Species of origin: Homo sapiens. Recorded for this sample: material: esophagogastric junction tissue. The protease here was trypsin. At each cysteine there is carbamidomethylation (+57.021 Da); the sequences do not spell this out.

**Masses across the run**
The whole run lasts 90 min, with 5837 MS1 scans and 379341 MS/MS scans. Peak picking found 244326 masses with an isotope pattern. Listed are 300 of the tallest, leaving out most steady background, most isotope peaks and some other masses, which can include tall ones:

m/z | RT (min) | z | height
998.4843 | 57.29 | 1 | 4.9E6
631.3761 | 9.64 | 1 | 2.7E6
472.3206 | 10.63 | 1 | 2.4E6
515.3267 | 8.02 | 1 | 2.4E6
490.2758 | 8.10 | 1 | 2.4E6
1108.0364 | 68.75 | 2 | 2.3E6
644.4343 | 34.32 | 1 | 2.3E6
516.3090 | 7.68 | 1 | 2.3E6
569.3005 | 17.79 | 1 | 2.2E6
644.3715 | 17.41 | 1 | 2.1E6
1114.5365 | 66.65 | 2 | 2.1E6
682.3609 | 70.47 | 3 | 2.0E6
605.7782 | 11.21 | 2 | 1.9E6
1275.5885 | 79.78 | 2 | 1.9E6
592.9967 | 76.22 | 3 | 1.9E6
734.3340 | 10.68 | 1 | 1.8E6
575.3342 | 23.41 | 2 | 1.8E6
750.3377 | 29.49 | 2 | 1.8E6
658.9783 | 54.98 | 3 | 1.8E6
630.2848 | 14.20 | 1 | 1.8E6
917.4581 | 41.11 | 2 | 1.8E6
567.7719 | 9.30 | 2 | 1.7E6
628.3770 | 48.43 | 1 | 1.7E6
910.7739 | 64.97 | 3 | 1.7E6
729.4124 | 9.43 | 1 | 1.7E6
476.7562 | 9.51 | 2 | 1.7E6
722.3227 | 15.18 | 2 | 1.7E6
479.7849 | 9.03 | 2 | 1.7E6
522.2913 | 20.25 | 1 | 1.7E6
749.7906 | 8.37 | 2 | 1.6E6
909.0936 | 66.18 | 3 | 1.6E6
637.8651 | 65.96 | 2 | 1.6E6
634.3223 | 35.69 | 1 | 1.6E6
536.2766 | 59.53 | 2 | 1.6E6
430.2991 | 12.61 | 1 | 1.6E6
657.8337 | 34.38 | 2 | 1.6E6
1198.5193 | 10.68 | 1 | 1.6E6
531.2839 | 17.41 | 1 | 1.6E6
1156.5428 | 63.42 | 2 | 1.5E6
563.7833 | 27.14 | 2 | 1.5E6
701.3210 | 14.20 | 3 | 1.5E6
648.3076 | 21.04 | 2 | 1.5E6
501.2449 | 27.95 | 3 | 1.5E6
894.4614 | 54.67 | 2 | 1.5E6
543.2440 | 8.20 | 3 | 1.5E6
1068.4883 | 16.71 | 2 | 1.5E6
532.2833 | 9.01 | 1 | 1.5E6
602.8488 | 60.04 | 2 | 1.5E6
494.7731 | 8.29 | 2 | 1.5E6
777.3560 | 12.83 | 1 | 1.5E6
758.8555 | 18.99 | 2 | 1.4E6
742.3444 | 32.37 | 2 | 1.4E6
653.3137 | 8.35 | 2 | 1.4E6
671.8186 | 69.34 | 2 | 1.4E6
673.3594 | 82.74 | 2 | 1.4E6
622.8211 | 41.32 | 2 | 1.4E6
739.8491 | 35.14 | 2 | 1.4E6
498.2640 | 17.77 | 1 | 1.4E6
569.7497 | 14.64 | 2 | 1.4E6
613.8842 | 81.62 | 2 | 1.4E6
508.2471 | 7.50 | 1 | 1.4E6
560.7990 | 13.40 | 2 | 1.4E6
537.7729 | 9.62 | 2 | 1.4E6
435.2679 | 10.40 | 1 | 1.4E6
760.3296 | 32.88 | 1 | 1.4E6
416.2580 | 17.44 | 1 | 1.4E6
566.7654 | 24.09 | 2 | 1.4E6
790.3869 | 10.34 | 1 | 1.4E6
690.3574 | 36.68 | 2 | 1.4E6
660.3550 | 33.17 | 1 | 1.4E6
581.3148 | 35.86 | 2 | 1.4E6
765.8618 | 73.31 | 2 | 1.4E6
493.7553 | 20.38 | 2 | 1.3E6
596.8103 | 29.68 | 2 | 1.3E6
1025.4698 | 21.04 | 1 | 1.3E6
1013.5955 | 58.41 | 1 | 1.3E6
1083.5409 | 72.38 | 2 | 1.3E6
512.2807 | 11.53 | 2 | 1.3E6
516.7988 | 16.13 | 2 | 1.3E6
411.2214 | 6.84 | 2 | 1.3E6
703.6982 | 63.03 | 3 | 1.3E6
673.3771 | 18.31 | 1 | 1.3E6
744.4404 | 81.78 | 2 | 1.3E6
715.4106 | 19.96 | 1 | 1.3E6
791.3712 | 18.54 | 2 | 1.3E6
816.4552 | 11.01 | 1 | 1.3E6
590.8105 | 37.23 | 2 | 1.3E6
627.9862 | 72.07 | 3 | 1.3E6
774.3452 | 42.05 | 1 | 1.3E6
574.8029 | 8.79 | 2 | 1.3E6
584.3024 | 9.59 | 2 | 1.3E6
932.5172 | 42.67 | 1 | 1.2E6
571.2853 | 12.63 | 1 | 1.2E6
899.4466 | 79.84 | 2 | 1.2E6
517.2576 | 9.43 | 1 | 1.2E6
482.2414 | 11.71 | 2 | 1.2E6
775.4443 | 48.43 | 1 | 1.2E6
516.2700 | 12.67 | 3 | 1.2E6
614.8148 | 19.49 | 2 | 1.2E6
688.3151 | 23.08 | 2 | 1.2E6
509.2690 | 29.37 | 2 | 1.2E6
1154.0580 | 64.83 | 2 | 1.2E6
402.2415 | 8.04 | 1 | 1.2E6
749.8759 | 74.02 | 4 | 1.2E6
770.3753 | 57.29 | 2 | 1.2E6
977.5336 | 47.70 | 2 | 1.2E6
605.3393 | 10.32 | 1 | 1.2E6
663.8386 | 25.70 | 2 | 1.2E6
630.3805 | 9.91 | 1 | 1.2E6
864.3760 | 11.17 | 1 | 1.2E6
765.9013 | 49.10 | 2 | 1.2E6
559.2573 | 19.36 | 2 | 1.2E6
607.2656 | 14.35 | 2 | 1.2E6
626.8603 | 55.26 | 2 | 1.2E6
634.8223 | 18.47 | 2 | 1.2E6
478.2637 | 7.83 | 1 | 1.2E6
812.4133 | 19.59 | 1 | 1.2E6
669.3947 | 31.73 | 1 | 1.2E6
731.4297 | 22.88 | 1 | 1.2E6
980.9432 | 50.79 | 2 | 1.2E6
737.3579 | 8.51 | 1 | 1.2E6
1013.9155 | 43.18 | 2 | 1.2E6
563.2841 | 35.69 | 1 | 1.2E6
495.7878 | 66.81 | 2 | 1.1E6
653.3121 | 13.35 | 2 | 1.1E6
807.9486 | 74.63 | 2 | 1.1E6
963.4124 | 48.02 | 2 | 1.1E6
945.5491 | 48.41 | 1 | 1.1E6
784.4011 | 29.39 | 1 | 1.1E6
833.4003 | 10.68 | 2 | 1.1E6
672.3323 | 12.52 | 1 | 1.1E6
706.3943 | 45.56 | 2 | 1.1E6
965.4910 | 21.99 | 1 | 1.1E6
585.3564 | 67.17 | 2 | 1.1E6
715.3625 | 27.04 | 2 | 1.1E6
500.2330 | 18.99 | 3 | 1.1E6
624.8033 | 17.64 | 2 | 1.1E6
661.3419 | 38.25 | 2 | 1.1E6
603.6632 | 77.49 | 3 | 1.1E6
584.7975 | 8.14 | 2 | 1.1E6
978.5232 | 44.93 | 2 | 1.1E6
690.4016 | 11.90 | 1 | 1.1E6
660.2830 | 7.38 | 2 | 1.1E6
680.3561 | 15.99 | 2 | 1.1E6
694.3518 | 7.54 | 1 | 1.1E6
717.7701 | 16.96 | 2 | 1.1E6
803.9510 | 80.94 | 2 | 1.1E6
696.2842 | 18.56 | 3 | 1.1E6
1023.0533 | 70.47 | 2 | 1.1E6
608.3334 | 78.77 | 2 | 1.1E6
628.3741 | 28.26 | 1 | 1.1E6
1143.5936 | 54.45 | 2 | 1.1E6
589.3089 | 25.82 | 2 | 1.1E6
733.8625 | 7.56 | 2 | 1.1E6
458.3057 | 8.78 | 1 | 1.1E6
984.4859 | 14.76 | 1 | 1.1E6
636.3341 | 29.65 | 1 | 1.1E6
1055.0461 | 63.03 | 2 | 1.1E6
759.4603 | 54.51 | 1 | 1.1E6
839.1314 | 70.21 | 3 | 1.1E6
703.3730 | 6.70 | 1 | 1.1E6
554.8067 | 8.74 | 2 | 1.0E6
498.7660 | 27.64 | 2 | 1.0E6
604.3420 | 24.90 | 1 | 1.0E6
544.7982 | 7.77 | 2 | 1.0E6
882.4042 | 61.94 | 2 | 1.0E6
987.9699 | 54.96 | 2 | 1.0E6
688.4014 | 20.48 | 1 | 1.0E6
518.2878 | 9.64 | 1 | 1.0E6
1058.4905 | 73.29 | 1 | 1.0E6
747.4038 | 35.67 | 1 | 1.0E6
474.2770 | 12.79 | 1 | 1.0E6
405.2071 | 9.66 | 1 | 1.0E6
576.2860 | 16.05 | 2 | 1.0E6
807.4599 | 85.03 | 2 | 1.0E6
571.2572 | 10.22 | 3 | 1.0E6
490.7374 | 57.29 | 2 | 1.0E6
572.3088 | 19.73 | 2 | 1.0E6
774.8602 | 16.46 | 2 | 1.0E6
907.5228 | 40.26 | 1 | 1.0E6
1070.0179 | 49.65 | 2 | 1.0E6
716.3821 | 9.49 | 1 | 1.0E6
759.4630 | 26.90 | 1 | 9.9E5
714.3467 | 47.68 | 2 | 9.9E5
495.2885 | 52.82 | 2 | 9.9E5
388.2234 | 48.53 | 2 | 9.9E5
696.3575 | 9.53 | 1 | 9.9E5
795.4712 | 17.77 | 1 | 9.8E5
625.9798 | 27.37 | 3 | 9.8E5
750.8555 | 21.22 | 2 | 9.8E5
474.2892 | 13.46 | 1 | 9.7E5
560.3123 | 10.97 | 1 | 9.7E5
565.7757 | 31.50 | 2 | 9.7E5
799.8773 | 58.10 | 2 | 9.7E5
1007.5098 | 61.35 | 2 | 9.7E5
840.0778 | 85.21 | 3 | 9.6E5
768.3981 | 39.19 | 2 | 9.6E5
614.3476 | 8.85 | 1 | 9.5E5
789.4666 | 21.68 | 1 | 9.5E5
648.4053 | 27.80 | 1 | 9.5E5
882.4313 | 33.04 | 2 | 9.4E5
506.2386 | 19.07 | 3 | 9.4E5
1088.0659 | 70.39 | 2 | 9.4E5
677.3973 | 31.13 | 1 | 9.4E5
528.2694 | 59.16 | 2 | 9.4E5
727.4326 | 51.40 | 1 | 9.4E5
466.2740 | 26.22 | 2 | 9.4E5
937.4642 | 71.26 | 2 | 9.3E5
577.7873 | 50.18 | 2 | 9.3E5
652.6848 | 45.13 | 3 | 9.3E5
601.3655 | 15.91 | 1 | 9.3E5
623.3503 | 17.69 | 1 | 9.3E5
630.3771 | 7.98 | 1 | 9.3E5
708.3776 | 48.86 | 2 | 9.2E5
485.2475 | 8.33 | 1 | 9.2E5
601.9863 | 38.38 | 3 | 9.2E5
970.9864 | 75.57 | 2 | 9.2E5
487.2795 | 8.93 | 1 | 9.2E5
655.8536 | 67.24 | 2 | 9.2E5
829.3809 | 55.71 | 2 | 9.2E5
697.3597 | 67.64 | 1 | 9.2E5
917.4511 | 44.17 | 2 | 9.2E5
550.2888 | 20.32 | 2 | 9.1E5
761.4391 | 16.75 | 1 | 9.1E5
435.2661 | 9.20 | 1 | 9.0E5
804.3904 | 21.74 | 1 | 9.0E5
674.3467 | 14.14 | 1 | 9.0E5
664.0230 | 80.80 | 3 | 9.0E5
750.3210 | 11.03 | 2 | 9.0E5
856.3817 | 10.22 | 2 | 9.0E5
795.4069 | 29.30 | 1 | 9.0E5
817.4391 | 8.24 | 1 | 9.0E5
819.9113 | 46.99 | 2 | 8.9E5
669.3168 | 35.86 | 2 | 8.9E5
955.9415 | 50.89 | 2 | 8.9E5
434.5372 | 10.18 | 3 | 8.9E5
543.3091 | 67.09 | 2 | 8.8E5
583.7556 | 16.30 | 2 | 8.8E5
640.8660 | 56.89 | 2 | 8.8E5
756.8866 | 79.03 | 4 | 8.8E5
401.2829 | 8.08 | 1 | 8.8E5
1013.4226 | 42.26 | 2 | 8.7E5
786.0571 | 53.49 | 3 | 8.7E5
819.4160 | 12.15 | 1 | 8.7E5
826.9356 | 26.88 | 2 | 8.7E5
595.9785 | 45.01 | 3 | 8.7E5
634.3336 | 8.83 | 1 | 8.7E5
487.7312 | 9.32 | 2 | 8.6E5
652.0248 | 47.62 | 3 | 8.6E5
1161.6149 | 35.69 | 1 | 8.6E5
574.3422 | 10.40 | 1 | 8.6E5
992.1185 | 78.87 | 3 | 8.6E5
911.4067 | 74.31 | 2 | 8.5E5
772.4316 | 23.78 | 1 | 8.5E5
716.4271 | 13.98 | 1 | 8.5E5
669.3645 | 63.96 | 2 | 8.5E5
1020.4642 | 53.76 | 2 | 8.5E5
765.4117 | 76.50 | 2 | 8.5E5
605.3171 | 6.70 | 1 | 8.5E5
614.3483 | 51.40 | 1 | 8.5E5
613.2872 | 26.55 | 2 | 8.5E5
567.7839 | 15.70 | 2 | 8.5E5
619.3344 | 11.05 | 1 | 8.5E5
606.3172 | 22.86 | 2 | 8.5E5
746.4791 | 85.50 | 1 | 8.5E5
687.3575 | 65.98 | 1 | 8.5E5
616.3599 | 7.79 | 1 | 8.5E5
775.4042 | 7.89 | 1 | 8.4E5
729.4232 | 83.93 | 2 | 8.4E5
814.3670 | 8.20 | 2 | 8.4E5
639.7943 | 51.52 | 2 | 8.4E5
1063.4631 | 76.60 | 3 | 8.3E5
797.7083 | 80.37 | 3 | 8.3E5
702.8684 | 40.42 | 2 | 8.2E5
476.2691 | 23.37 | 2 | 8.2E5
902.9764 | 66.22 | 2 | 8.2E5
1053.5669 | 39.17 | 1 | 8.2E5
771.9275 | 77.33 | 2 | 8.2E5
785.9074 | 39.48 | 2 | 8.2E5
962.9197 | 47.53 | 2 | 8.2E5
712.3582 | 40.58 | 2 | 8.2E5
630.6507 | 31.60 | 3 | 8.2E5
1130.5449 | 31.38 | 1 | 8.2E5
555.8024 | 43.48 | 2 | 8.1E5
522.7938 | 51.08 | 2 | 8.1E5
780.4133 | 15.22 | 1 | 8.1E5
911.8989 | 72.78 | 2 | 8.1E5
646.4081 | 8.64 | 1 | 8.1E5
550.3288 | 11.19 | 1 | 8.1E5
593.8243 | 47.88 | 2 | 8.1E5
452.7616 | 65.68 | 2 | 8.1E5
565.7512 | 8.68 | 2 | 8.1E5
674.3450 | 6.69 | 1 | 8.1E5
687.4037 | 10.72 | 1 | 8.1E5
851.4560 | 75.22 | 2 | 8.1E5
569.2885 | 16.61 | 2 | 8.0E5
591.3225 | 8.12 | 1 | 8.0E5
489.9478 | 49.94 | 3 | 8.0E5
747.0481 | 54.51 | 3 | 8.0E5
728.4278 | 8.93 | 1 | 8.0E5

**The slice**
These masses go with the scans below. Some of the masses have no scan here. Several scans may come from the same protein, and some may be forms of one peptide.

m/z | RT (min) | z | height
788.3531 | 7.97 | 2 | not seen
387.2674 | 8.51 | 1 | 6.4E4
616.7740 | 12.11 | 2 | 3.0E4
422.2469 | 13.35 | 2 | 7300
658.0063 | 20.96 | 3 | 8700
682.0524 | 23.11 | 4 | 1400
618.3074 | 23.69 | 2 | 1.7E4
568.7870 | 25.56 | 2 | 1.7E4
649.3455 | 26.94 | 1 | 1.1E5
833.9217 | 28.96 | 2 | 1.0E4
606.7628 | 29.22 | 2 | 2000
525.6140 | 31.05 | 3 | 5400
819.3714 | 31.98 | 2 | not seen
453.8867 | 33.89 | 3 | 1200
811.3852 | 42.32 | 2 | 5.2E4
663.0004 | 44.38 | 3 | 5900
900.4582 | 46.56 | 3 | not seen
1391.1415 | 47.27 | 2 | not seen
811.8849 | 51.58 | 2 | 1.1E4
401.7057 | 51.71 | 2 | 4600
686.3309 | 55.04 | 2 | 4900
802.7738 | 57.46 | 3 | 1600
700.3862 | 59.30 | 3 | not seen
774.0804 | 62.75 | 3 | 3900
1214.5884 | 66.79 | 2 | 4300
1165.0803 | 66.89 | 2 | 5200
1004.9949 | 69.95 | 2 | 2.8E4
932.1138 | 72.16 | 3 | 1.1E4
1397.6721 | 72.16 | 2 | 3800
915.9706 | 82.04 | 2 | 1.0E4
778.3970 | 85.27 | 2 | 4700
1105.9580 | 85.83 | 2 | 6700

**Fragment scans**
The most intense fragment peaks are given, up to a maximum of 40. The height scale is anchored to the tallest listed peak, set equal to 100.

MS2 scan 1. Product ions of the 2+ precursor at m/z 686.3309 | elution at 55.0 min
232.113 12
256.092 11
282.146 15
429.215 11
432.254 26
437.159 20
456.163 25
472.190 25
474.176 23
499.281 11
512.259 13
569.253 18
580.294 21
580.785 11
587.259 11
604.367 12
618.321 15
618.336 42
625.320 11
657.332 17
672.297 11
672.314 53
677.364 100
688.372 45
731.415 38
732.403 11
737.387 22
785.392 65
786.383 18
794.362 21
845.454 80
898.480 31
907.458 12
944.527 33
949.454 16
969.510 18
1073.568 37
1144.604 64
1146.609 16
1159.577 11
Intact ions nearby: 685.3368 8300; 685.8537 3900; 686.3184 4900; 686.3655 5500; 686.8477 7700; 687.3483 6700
Shortlist:
- EGDTAILSLGHGAM (good, 90%)
Source protein: tRNA (adenine(58)-N(1))-methyltransferase catalytic subunit TRMT61A (TRMT61A, Q96FX7)
Fragment assignments: y8 = 785.39, y7 = 672.31, y9 = 898.48, y5 = 472.19, b5-H2O = 456.16, b5 = 474.18, y10 = 969.51, b6-H2O = 569.25, b6 = 587.26

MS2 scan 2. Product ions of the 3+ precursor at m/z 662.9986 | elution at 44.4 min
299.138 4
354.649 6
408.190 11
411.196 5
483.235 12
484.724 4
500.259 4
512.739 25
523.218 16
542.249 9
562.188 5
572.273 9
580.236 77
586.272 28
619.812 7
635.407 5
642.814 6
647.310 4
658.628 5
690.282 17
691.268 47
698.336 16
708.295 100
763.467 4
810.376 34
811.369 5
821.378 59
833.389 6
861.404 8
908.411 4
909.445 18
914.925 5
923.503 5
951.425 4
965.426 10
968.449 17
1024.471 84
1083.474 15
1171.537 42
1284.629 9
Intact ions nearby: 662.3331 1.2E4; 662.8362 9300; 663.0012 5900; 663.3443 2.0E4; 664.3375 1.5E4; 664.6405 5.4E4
Shortlist:
- PAHIESEGSGVCQLYVLK (good, 90%)
Source protein: von Willebrand factor A domain-containing protein 8 (VWA8, A3KMH1)
Fragment assignments: b8 = 821.38, b10 = 965.43, y7 = 923.50, b8^2 = 411.20, y5 = 635.41, b9 = 908.41, y6 = 763.47

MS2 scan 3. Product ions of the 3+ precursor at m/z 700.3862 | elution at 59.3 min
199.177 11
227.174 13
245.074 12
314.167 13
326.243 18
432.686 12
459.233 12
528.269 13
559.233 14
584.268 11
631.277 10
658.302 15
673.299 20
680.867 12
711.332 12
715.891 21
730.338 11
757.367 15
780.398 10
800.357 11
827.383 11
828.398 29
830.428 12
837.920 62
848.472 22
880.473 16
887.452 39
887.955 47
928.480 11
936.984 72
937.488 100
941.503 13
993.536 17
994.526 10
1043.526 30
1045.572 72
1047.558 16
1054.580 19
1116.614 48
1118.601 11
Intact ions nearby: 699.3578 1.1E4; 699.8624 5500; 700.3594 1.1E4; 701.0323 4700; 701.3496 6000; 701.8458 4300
Shortlist:
- ILVVDEADKAPTNVTCILK (good, 90%)
Source protein: von Willebrand factor A domain-containing protein 8 (VWA8, A3KMH1)
Fragment assignments: y17^2 isotope = 937.49, y17^2 = 936.98, y9 = 1045.57, y15^2 = 837.92, y10 = 1116.61, y16^2 isotope = 887.96, y16^2 = 887.45, y13^2 = 715.89, internal PTNVTC = 673.30, b10 = 1054.58, b3 = 326.24, y18^2 = 993.54, b2 = 227.17, internal DE = 245.07, y7-NH3 = 830.43, y17-NH3^2 = 928.48, a2 = 199.18, y14^2 = 780.40

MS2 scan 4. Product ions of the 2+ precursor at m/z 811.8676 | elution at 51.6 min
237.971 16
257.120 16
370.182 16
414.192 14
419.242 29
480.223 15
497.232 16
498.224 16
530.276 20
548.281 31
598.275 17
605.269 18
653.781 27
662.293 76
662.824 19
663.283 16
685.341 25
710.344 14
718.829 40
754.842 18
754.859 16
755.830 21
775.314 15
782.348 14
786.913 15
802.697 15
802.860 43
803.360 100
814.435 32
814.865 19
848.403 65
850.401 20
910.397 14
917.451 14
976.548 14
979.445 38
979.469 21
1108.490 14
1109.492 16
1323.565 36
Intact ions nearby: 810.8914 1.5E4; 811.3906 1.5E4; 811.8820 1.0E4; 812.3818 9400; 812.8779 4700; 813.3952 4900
Shortlist:
- N[Deamidated]AINTEMYHEIMR (good, 85%)
Source protein: Enoyl-CoA delta isomerase 2 (ECI2, O75521)
Fragment assignments: precursor-NH3^2 = 803.36, y10^2 = 662.29, y6 = 848.40, precursor-H2O^2 = 802.86, y11^2 = 718.83, y7 = 979.45, y10 = 1323.57, y4 = 548.28, y3 = 419.24, y10-NH3^2 = 653.78, y5 = 685.34, y4-H2O = 530.28, y9^2 = 605.27, y8 isotope = 1109.49, b5-H2O = 497.23, b5-NH3 = 498.22, b7 = 775.31, y8 = 1108.49, b4 = 414.19

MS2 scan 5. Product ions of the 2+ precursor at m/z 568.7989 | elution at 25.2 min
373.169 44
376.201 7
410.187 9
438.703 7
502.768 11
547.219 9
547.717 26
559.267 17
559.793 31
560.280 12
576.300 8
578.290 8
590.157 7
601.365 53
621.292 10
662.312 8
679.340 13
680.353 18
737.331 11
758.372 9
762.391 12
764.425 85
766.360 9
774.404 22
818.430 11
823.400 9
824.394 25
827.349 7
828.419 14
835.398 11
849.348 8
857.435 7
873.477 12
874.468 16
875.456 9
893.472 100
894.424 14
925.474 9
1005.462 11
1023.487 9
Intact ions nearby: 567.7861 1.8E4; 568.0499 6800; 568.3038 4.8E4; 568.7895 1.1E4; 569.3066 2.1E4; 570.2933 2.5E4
Shortlist:
- DKEYAEIIR (good, 90%)
Source protein: Ubiquitin-conjugating enzyme E2 R2 (UBE2R2, Q712K3)
Fragment assignments: y7 = 893.47, y6 = 764.43, y5 = 601.37, b3 = 373.17, precursor-H2O^2 = 559.79, precursor-NH3^2 = 560.28, y8-NH3^2 = 502.77, y7-H2O = 875.46

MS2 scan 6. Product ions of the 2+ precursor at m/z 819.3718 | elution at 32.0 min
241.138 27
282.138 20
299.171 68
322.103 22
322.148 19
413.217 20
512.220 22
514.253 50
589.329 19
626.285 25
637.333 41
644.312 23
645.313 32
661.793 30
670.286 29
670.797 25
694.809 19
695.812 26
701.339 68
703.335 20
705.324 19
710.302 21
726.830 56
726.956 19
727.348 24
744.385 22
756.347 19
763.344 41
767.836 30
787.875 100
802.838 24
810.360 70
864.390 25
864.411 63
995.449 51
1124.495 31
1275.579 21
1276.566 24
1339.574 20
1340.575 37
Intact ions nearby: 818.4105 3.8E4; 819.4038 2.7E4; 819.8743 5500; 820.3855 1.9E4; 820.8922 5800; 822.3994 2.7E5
Shortlist:
- NAINTEMYHEIM[Oxidation]R (firm, 99%)
Source protein: Enoyl-CoA delta isomerase 2 (ECI2, O75521)
Fragment assignments: precursor-H2O^2 = 810.36, b3 = 299.17, y5 = 701.34, y6 = 864.41, y11^2 = 726.83, y7 = 995.45, b5 = 514.25, y8 = 1124.50, y10^2 = 670.29, b6-NH3 = 626.29, y10-CH4SO = 1275.58, y10 = 1339.57, b4 = 413.22, y2 = 322.15, b7-H2O = 756.35

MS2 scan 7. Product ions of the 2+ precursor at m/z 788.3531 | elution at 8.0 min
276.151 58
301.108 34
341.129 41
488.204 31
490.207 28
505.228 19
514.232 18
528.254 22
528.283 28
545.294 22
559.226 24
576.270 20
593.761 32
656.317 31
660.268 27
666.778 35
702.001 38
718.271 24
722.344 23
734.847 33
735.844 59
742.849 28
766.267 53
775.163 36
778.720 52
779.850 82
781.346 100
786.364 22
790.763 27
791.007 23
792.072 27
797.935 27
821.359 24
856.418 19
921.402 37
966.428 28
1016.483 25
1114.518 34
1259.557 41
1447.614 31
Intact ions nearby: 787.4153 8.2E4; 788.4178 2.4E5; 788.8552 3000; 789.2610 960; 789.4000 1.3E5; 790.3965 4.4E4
Shortlist:
- CRPLEENTADNEK (firm, 99%)
Source protein: E3 SUMO-protein ligase RanBP2 (RANBP2, P49792)
Fragment assignments: precursor-NH3^2 = 779.85, y2 = 276.15, y11 = 1259.56, b10^2 = 593.76, b5 = 656.32, y4-NH3 = 488.20, y5-NH3 = 559.23, y5 = 576.27, y4 = 505.23

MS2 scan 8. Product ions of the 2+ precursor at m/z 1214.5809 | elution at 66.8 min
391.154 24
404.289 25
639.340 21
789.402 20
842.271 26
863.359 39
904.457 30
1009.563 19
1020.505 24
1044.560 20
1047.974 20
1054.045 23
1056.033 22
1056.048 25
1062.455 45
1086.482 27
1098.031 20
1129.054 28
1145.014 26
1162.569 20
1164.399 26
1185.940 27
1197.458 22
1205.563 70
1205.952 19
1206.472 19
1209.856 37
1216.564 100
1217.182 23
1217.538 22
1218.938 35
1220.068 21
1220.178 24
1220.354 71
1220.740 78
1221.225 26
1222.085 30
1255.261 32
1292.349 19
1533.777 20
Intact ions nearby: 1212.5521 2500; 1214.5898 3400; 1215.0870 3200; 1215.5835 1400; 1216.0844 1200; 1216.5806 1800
Shortlist:
- MNQPGGAAAPQADGASAAGRKSTASR (speculative, 35%)
Fragment assignments: precursor-H2O^2 = 1205.56, y16 = 1533.78

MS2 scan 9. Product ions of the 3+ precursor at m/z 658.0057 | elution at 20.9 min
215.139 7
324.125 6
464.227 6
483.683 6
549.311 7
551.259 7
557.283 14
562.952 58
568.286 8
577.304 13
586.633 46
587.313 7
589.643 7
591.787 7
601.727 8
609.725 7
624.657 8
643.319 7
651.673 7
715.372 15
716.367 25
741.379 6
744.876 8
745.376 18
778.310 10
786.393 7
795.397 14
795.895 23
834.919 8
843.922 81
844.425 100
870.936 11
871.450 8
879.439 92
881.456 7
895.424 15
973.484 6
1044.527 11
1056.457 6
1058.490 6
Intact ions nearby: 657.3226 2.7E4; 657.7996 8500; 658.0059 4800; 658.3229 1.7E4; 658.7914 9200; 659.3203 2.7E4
Shortlist:
- TIAPTGHLHTVEFHQQR (firm, 99%)
Source protein: tRNA (adenine(58)-N(1))-methyltransferase catalytic subunit TRMT61A (TRMT61A, Q96FX7)
Fragment assignments: y14^2 isotope = 844.43, y15^2 = 879.44, y14^2 = 843.92, y14^3 = 562.95, y15^3 = 586.63, y11^2 = 716.37, y13^2 isotope = 795.90, y5 = 715.37, y13^2 = 795.40, y8 = 1044.53, y15-NH3^2 = 870.94, y4 = 568.29, y12^2 = 744.88, y14-H2O^2 = 834.92, y13-H2O^2 = 786.39, y4-NH3 = 551.26, b2 = 215.14

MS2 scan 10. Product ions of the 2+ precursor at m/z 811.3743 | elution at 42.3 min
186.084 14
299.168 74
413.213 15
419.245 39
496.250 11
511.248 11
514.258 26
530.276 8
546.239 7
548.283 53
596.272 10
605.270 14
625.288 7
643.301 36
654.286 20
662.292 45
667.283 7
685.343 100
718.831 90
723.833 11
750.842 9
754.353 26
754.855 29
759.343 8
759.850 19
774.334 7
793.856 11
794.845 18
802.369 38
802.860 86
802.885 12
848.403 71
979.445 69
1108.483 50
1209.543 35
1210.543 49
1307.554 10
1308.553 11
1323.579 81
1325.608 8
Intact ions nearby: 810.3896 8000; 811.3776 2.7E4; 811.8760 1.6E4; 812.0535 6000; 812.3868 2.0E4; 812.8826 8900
Compared with scan 4, the neutral mass is about 0.99 Da lighter. Shared peaks include scan 4's y5, y6, y7, y8, y9^2, y10, y10^2 and y11^2. Shifted by that mass: that scan's b4 to 413.21, b7 to 774.33.
Shortlist:
- NAINTEMYHEIMR (firm, 99%)
Source protein: Enoyl-CoA delta isomerase 2 (ECI2, O75521)
Fragment assignments: y5 = 685.34, y11^2 = 718.83, precursor-NH3^2 = 802.86, y10 = 1323.58, b3 = 299.17, y6 = 848.40, y7 = 979.45, y4 = 548.28, y8 = 1108.48, y9 isotope = 1210.54, y10^2 = 662.29, y3 = 419.25, precursor-H2O^2 = 802.37, b6 = 643.30, y9 = 1209.54, y12^2 isotope = 754.86, y12^2 = 754.35, b5 = 514.26, b4 = 413.21, y9^2 = 605.27, b2 = 186.08, b5-H2O = 496.25, y9-H2O^2 = 596.27, y4-H2O = 530.28, b6-H2O = 625.29, y8-NH3^2 = 546.24, b7 = 774.33

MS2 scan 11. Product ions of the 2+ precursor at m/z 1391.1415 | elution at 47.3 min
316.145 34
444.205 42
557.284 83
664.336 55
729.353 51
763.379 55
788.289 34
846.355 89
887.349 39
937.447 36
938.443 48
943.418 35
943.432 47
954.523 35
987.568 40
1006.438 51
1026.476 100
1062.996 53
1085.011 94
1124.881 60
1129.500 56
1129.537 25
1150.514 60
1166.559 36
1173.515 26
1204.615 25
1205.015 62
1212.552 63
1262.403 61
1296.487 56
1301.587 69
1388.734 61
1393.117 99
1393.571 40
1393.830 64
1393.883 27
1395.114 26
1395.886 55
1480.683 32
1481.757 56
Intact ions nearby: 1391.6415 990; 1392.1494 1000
Shortlist:
- TDVIQGDDVADATSEVEVSSTSETTPK (good, 90%)
Source protein: E3 SUMO-protein ligase RanBP2 (RANBP2, P49792)
Fragment assignments: b5 = 557.28, b13 = 1301.59, b11 = 1129.50, y7 = 763.38, b7 = 729.35, b9 = 943.43, y9 = 937.45, b3 = 316.15, y14 = 1480.68

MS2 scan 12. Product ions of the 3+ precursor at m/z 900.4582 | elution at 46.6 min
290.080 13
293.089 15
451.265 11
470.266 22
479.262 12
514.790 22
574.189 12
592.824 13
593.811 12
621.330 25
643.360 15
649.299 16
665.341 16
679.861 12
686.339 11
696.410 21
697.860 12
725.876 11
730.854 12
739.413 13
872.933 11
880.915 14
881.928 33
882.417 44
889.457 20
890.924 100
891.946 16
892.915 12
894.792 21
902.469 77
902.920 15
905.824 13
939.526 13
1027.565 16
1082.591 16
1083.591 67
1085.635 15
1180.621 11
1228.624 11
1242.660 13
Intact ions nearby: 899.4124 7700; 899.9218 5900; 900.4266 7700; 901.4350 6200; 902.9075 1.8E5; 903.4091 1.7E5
Shortlist:
- MLELRPGSVVCESGTGSGSVSHAIIR (good, 90%)
Source protein: tRNA (adenine(58)-N(1))-methyltransferase catalytic subunit TRMT61A (TRMT61A, Q96FX7)
Fragment assignments: y11 = 1083.59, y13^2 = 621.33, y9^2 = 470.27, y6 = 696.41, precursor-NH3^3 = 894.79, b10 = 1082.59, b5 = 643.36, b17^2 = 880.92, y9 = 939.53, y12^2 = 592.82, b12^2 = 686.34

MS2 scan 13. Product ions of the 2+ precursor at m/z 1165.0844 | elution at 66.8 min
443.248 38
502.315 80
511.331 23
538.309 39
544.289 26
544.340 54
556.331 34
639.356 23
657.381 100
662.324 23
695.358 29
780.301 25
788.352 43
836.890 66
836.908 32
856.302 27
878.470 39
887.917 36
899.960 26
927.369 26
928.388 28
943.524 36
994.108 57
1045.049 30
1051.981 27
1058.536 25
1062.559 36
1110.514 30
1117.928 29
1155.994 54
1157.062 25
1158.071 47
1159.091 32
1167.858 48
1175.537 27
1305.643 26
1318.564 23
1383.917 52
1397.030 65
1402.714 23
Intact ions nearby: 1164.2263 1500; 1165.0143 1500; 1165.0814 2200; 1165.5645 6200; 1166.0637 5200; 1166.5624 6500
Shortlist:
- LLESLTPLCEDDNQAQEIIK (good, 90%)
Source protein: Inositol 1,4,5-triphosphate receptor associated 2 (IRAG2, Q12912)
Fragment assignments: b6 = 657.38, y4 = 502.32, y14^2 = 836.89, y13^2 = 788.35, b4 = 443.25, y8 = 943.52, b5 = 556.33, y18^2 = 1051.98, y9 = 1058.54, b6-H2O = 639.36

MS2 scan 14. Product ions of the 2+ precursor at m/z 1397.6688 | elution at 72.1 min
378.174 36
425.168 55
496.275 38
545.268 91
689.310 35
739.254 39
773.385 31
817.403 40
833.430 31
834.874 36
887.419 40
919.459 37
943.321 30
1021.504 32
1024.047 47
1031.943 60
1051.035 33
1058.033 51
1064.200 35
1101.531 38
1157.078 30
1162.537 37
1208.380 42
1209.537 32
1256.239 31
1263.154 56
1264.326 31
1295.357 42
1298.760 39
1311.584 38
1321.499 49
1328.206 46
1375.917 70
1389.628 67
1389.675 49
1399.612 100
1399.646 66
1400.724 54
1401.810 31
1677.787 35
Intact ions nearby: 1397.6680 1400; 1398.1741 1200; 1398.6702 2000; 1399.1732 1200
Shortlist:
- QNYVDLVSSLSPSLESSSQVEPGTDR (tentative, 60%)
Source protein: Enoyl-CoA delta isomerase 2 (ECI2, O75521), if the peptide is right
Fragment assignments: y5 = 545.27, b8 = 919.46, y11 = 1162.54, a3 = 378.17, y7 = 773.39

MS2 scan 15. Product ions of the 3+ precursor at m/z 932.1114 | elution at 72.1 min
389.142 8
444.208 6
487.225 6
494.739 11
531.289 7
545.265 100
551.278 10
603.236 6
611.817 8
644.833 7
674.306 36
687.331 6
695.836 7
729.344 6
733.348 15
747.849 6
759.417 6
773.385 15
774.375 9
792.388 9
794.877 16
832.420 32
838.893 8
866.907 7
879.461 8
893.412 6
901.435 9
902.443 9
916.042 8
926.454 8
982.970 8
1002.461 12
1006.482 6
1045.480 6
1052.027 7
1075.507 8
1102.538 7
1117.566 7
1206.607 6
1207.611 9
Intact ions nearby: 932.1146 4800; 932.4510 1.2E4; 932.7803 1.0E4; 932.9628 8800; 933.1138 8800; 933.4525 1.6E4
Shortlist:
- QNYVDLVSSLSPSLESSSQVEPGTDR (good, 90%)
Source protein: Enoyl-CoA delta isomerase 2 (ECI2, O75521)
Fragment assignments: y5 = 545.27, y6 = 674.31, b7 = 832.42, y15^2 = 794.88, y7 = 773.39, b6 = 733.35, y9^2 = 494.74, b8-NH3 = 902.44, y8 = 901.44, b11 isotope = 1207.61, b3-NH3 = 389.14, precursor-NH3^3 = 926.45, y10 = 1075.51, b10-NH3 = 1102.54, b4-H2O = 487.23, b5-NH3 = 603.24, b9 = 1006.48, internal SQVE = 444.21, b11 = 1206.61

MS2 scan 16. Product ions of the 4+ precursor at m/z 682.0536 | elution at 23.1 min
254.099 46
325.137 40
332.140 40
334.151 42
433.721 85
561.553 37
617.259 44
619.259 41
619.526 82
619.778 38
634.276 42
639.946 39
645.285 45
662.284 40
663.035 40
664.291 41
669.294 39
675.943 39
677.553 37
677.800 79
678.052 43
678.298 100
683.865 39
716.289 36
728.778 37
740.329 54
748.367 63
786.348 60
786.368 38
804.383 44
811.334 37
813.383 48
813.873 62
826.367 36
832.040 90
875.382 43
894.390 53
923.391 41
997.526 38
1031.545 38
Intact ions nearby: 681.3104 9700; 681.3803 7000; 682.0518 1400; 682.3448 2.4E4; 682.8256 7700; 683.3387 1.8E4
Shortlist:
- TMHAHSQFCMSGDHTLEGTEHAIK (tentative, 60%)
Source protein: von Willebrand factor A domain-containing protein 8 (VWA8, A3KMH1), if the peptide is right
Fragment assignments: precursor-NH3^4 2nd isotope = 678.30, y8-H2O^2 = 433.72, precursor-NH3^4 = 677.80, y15^2 = 813.38, y15-H2O^2 = 804.38, precursor-NH3^4 isotope = 678.05, y23^3 = 875.38, b8-NH3 = 923.39, y9 = 997.53, precursor-H2O^4 = 677.55

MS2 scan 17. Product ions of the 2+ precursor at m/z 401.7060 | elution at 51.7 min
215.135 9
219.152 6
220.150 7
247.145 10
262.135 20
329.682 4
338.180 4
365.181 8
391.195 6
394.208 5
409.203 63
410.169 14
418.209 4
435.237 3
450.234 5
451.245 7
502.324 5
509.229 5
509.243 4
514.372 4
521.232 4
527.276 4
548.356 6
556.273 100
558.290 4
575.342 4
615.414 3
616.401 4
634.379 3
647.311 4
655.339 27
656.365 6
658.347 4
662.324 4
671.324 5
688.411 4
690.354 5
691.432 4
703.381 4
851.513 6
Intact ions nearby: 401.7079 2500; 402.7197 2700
Shortlist:
- QPPANYI (fair, 70%)
Source protein: LIM domain-containing protein ajuba (AJUBA, Q96IF1), if the peptide is right
Fragment assignments: y3 = 409.20, y3-H2O = 391.20, b6 = 671.32, b4 = 394.21

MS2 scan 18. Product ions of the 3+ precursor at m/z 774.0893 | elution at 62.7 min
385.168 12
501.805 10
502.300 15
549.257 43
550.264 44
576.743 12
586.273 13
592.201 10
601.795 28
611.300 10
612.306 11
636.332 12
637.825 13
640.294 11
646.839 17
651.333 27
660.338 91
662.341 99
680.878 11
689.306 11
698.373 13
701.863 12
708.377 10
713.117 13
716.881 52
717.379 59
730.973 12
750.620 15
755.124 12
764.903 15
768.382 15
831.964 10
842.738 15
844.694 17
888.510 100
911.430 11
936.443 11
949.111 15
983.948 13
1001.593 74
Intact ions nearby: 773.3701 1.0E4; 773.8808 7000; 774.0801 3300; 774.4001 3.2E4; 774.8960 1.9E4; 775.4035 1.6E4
Shortlist:
- GQVVLHEQQSNVILLLDTTGR (tentative, 60%)
Source protein: von Willebrand factor A domain-containing protein 8 (VWA8, A3KMH1), if the peptide is right
Fragment assignments: y8 = 888.51, y6 = 662.34, b12^2 = 660.34, y9 = 1001.59, b13^2 isotope = 717.38, b13^2 = 716.88, y5 = 549.26, b11-H2O^2 = 601.80, b12-H2O^2 = 651.33, b14-NH3^2 = 764.90, b13-NH3^2 = 708.38

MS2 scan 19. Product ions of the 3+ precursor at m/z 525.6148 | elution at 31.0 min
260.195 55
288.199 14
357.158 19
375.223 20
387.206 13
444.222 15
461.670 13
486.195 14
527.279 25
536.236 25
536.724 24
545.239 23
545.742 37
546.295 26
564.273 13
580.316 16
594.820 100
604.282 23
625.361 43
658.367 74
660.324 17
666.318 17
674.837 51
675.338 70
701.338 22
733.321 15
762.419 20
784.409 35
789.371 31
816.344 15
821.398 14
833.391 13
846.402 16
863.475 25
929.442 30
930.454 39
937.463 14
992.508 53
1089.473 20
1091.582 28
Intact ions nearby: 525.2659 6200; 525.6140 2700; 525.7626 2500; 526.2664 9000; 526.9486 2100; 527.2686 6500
Shortlist:
- LLCPVETHHIDIK (firm, 99%)
Source protein: von Willebrand factor A domain-containing protein 8 (VWA8, A3KMH1)
Fragment assignments: y10^2 = 594.82, y11^2 isotope = 675.34, y2 = 260.20, y8 = 992.51, y11^2 = 674.84, y5 = 625.36, y9 = 1091.58, y9^2 = 546.30, y7 = 863.48, internal PVETHH = 701.34, y6 = 762.42, y3 = 375.22, internal CPV = 357.16, y11-NH3^2 = 666.32, b3 = 387.21, internal PVETH = 564.27

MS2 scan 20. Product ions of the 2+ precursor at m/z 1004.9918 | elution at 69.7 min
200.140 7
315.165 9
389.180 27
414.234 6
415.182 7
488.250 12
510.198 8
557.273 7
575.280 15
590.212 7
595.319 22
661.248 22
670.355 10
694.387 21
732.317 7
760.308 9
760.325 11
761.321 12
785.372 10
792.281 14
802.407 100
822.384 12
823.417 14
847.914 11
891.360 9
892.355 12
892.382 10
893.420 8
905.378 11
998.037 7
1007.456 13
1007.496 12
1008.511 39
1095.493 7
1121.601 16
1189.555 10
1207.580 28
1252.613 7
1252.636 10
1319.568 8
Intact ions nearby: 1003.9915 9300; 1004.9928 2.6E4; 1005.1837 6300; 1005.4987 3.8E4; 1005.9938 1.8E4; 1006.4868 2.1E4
Shortlist: none found

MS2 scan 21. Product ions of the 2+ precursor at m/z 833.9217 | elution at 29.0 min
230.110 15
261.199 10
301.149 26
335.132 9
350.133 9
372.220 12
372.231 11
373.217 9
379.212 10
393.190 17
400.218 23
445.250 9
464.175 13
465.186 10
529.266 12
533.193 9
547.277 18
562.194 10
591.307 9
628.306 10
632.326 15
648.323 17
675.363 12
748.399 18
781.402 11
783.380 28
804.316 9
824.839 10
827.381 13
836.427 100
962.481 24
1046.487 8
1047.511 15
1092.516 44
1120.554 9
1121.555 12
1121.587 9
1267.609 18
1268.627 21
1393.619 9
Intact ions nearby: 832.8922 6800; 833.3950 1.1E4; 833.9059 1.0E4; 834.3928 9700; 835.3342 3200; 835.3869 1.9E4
Shortlist:
- TGAAVFGTQSVGTQSAGK (good, 90%)
Source protein: E3 SUMO-protein ligase RanBP2 (RANBP2, P49792)
Fragment assignments: y17^2 = 783.38, b4 = 301.15, y10 = 962.48, b5 = 400.22, b6 = 547.28, y13 = 1267.61, y7 = 648.32, b3 = 230.11, b6-H2O = 529.27, a5 = 372.22, y12 isotope = 1121.56, y6 = 591.31, y12 = 1120.55, y11-NH3 = 1046.49

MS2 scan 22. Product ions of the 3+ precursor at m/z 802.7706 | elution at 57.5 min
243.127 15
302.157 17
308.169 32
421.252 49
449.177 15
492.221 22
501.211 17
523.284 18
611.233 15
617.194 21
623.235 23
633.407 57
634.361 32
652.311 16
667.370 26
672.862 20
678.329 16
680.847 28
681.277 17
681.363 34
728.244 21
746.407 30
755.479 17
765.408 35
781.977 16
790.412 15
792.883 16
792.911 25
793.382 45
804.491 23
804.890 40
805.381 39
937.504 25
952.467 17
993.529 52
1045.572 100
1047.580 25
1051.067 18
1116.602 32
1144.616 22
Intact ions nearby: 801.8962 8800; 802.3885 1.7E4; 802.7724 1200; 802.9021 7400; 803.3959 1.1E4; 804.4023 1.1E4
Compared with scan 3, this peptide measures about 307.15 Da heavier. The peaks in common include scan 3's y9, y10 and y18^2. Moved by the same mass: scan 3's b3 to 633.41 (b6 here).
Shortlist:
- LGHILVVDEADKAPTNVTCILK (good, 90%)
Source protein: von Willebrand factor A domain-containing protein 8 (VWA8, A3KMH1)
Fragment assignments: y9 = 1045.57, b6 = 633.41, y18^2 = 993.53, b4 = 421.25, b13^2 = 681.36, y10 = 1116.60, b3 = 308.17, y5 = 634.36, b10 = 1047.58, b18^2 = 937.50, b11-H2O = 1144.62, b13-NH3^2 = 672.86, y9^2 = 523.28

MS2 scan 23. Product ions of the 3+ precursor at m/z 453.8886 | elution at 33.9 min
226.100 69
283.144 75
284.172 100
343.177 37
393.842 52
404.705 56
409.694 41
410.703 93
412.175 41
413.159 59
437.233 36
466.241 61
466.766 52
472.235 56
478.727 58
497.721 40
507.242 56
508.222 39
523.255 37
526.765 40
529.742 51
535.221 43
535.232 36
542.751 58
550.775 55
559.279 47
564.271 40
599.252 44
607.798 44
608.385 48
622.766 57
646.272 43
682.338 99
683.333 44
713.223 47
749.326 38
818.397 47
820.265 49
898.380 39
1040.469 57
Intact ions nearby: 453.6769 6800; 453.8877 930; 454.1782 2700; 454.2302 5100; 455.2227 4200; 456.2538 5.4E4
Shortlist:
- QNWLHSYFHK (good, 90%)
Source protein: Tyrosyl-DNA phosphodiesterase 1 (TDP1, Q9NUW8)
Fragment assignments: y2 = 284.17, y7^2 = 466.24, y8-NH3^2 = 550.78, b8-H2O^2 = 529.74, y8^2 = 559.28, y6 = 818.40, y9-NH3^2 = 607.80, y6^2 = 409.69, b6-NH3 = 749.33, internal HSYF = 535.23

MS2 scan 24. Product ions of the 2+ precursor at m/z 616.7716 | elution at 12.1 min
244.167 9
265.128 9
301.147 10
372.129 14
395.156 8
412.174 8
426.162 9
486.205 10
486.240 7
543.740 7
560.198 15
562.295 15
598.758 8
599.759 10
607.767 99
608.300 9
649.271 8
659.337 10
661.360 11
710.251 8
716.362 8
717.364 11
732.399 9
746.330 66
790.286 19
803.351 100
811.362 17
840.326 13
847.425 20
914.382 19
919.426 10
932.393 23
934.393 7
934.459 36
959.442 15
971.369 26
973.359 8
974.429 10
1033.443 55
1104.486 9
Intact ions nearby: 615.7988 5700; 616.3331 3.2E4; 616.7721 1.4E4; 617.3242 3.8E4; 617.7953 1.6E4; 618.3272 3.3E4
Shortlist:
- QATEGPCNMPK (firm, 99%)
Source protein: Enoyl-CoA delta isomerase 2 (ECI2, O75521)
Fragment assignments: y7 = 803.35, precursor-H2O^2 = 607.77, y6 = 746.33, y9 = 1033.44, b9-H2O = 971.37, y8 = 932.39, y8-H2O = 914.38, internal PCN = 372.13, b8-H2O = 840.33, b3 = 301.15, y2 = 244.17, y10 = 1104.49, y5 = 649.27, y10-H2O^2 = 543.74

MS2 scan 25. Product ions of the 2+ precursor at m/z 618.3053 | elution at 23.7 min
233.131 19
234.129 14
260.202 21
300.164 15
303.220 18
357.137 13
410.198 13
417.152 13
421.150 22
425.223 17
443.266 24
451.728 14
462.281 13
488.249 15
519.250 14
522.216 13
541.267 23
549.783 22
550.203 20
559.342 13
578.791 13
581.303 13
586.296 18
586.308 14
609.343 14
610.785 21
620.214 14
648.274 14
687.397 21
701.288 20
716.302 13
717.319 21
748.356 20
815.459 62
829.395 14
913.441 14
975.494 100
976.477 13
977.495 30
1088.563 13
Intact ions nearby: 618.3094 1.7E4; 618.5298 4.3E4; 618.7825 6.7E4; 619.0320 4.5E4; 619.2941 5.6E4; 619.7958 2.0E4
Shortlist:
- M[Oxidation]ICQQVEAIK (firm, 99%)
Source protein: E3 SUMO-protein ligase RanBP2 (RANBP2, P49792) (or a close relative)
Fragment assignments: y8 = 975.49, y7 = 815.46, b3 = 421.15, y6 = 687.40, y2 = 260.20, a2 = 233.13, y8^2 = 488.25, precursor-CH4SO^2 = 586.31, y5 = 559.34, y9 = 1088.56, internal CQQ = 417.15

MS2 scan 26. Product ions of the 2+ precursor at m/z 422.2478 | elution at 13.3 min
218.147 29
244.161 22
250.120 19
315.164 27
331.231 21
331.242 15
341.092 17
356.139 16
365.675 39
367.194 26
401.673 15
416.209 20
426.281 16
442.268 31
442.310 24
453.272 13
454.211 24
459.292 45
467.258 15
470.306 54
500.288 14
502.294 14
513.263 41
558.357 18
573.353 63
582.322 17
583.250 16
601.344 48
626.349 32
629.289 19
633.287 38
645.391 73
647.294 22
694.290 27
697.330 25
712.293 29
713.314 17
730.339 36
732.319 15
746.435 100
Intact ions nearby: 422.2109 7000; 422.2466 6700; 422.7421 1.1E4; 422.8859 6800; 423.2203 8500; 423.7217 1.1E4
Shortlist:
- PTSVQLAK (firm, 99%)
Source protein: von Willebrand factor A domain-containing protein 8 (VWA8, A3KMH1)
Fragment assignments: y7 = 746.44, y6 = 645.39, y4 = 459.29, b5 = 513.26, b6 = 626.35, y4-NH3 = 442.27, y2 = 218.15, internal SVQ = 315.16, b4-H2O = 367.19, y3 = 331.23, internal TSVQ = 416.21, y5 = 558.36

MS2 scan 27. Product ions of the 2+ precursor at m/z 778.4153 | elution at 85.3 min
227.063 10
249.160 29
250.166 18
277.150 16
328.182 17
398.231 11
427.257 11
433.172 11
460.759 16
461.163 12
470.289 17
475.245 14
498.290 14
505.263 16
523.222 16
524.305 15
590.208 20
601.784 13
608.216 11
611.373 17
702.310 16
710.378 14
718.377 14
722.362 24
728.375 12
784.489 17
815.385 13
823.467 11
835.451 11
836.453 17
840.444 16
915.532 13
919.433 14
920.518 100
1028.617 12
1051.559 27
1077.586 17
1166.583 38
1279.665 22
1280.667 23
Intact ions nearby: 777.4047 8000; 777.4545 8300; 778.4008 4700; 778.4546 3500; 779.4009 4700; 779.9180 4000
Shortlist:
- YLLDMPLWYLTK (firm, 99%)
Source protein: DNA topoisomerase 2-alpha (TOP2A, P11388)
Fragment assignments: y7 = 920.52, y9 = 1166.58, a2 = 249.16, y8 = 1051.56, y10 isotope = 1280.67, y10 = 1279.67, b4 = 505.26, b2 = 277.15, y7^2 = 460.76, y4 = 524.31, y5 = 710.38, y6 = 823.47

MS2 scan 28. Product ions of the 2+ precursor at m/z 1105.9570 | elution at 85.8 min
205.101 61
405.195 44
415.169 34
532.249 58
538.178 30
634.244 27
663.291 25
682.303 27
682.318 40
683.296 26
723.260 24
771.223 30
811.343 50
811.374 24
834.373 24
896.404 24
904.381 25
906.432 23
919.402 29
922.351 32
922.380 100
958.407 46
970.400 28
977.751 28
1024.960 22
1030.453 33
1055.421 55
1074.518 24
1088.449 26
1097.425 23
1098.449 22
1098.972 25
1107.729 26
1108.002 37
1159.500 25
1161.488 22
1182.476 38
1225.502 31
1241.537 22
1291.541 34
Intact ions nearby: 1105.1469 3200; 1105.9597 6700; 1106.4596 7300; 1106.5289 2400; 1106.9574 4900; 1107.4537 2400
Shortlist:
- TMEAVCMVMEAFENYEEK (good, 90%)
Source protein: von Willebrand factor A domain-containing protein 8 (VWA8, A3KMH1)
Fragment assignments: b8 = 922.38, a2 = 205.10, b5 = 532.25, y17^2 = 1055.42, y6 = 811.34, y7 = 958.41, y3 = 405.20, b10 = 1182.48, b4-H2O = 415.17, y5 = 682.30, b8-H2O = 904.38, precursor-NH3^2 = 1097.43

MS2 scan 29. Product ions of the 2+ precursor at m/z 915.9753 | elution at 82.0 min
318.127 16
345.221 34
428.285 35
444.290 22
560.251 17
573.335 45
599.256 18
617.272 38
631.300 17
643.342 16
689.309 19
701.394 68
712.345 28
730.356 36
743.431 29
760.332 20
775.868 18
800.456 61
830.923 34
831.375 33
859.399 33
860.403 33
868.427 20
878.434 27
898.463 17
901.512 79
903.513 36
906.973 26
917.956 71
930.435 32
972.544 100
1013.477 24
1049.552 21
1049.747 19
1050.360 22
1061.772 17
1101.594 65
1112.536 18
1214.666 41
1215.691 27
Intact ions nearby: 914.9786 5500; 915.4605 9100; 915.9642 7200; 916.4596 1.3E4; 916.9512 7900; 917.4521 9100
Shortlist:
- AVSTEELEATVQEVLGR (firm, 99%)
Source protein: Small integral membrane protein 22 (SMIM22, K7EJ46)
Fragment assignments: y9 = 972.54, y8 = 901.51, y6 = 701.39, y10 = 1101.59, y7 = 800.46, y5 = 573.34, y11 = 1214.67, b6 = 617.27, b7 = 730.36, y3 = 345.22, y15^2 = 830.92, b8 isotope = 860.40, b8 = 859.40, b9 = 930.44, b7-H2O = 712.35, precursor-H2O^2 = 906.97, b10-H2O = 1013.48, y4 = 444.29, b6-H2O = 599.26, b11-H2O = 1112.54, internal STE = 318.13

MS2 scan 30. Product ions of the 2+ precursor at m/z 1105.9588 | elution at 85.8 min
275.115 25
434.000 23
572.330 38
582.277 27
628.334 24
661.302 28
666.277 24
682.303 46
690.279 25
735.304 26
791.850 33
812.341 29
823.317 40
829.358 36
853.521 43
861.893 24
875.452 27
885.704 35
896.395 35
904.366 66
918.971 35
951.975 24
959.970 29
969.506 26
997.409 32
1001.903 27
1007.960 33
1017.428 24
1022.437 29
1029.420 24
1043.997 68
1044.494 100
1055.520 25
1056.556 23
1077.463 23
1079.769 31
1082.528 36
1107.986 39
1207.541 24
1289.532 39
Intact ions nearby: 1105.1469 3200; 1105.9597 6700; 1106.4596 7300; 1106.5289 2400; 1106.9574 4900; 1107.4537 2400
Shortlist:
- TMEAVCMVMEAFENYEEK (tentative, 60%)
Source protein: von Willebrand factor A domain-containing protein 8 (VWA8, A3KMH1), if the peptide is right
Fragment assignments: b8-H2O = 904.37, y5 = 682.30, b7 = 823.32, y10 = 1289.53

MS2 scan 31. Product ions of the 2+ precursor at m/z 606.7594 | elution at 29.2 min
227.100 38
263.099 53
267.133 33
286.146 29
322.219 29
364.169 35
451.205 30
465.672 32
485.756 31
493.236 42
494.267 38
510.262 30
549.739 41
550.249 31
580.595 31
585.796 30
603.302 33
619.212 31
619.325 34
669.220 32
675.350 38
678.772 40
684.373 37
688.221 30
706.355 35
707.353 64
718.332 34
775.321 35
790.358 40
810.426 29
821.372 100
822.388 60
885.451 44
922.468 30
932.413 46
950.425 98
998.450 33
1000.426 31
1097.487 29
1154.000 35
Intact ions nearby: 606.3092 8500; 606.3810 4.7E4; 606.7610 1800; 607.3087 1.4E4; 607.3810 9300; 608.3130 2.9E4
Shortlist:
- DFEN[Deamidated]SMNQVK (firm, 98%)
Source protein: Enoyl-CoA delta isomerase 2 (ECI2, O75521)
Fragment assignments: y7 = 821.37, y8 = 950.43, b2 = 263.10, y8-H2O = 932.41, y6 = 706.36, y5 = 619.33, y9 = 1097.49

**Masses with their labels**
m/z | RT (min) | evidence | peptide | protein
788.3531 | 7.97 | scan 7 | CRPLEENTADNEK | RANBP2
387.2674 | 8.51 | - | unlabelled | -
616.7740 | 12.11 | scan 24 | QATEGPCNMPK | ECI2
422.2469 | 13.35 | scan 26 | PTSVQLAK | VWA8
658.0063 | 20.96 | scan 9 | TIAPTGHLHTVEFHQQR | TRMT61A
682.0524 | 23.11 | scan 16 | TMHAHSQFCMSGDHTLEGTEHAIK (uncertain) | VWA8, if the peptide is right
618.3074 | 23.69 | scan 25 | M[Oxidation]ICQQVEAIK | RANBP2 (or a close relative)
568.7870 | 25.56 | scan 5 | DKEYAEIIR | UBE2R2
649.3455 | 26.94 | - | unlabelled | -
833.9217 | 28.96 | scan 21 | TGAAVFGTQSVGTQSAGK | RANBP2
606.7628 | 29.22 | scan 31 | DFEN[Deamidated]SMNQVK | ECI2
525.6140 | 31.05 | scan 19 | LLCPVETHHIDIK | VWA8
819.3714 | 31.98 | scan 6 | NAINTEMYHEIM[Oxidation]R | ECI2
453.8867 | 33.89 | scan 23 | QNWLHSYFHK | TDP1
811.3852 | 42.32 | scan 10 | NAINTEMYHEIMR | ECI2
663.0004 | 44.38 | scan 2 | PAHIESEGSGVCQLYVLK | VWA8
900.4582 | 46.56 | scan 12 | MLELRPGSVVCESGTGSGSVSHAIIR | TRMT61A
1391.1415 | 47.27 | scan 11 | TDVIQGDDVADATSEVEVSSTSETTPK | RANBP2
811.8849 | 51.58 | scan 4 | N[Deamidated]AINTEMYHEIMR | ECI2
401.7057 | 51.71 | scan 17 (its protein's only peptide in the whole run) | QPPANYI (uncertain) | AJUBA, if the peptide is right (rests on one peptide)
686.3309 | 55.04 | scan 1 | EGDTAILSLGHGAM | TRMT61A
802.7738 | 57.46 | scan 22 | LGHILVVDEADKAPTNVTCILK | VWA8
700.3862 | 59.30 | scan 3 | ILVVDEADKAPTNVTCILK | VWA8
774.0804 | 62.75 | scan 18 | GQVVLHEQQSNVILLLDTTGR (uncertain) | VWA8, if the peptide is right
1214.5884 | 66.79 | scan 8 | MNQPGGAAAPQADGASAAGRKSTASR (only a guess) | -
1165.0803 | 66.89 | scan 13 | LLESLTPLCEDDNQAQEIIK | IRAG2
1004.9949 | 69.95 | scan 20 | unlabelled | -
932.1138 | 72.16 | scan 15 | QNYVDLVSSLSPSLESSSQVEPGTDR | ECI2
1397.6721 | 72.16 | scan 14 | QNYVDLVSSLSPSLESSSQVEPGTDR (uncertain) | ECI2, if the peptide is right
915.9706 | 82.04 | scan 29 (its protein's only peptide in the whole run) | AVSTEELEATVQEVLGR | SMIM22 (rests on one peptide)
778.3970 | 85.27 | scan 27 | YLLDMPLWYLTK | TOP2A
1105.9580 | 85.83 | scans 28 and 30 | TMEAVCMVMEAFENYEEK | VWA8

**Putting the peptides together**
- Scans 1, 9 and 12: 3 peptides of tRNA (adenine(58)-N(1))-methyltransferase catalytic subunit TRMT61A (TRMT61A, Q96FX7). These scans cover residues 12-25 and 98-140 of its 289 residues.
- Scans 2, 3, 19, 22, 26 and 28: 6 peptides of von Willebrand factor A domain-containing protein 8 (VWA8, A3KMH1). These scans cover residues 840-861, 1031-1038, 1063-1075, 1296-1313 and 1738-1755 of its 1905 residues. Scans 16, 18 and 30 may belong here too.
- Scans 4, 6, 10, 15, 24 and 31: 4 peptides of Enoyl-CoA delta isomerase 2 (ECI2, O75521). These scans cover residues 42-51, 71-81, 109-134 and 162-174 of its 394 residues. Scan 14 may belong here too.
- Scans 7, 11, 21 and 25: 4 peptides of E3 SUMO-protein ligase RanBP2 (RANBP2, P49792). These scans cover residues 813-822, 2480-2506, 2696-2708 and 2875-2892 of its 3224 residues. 1 of the peptides could also come from a close relative.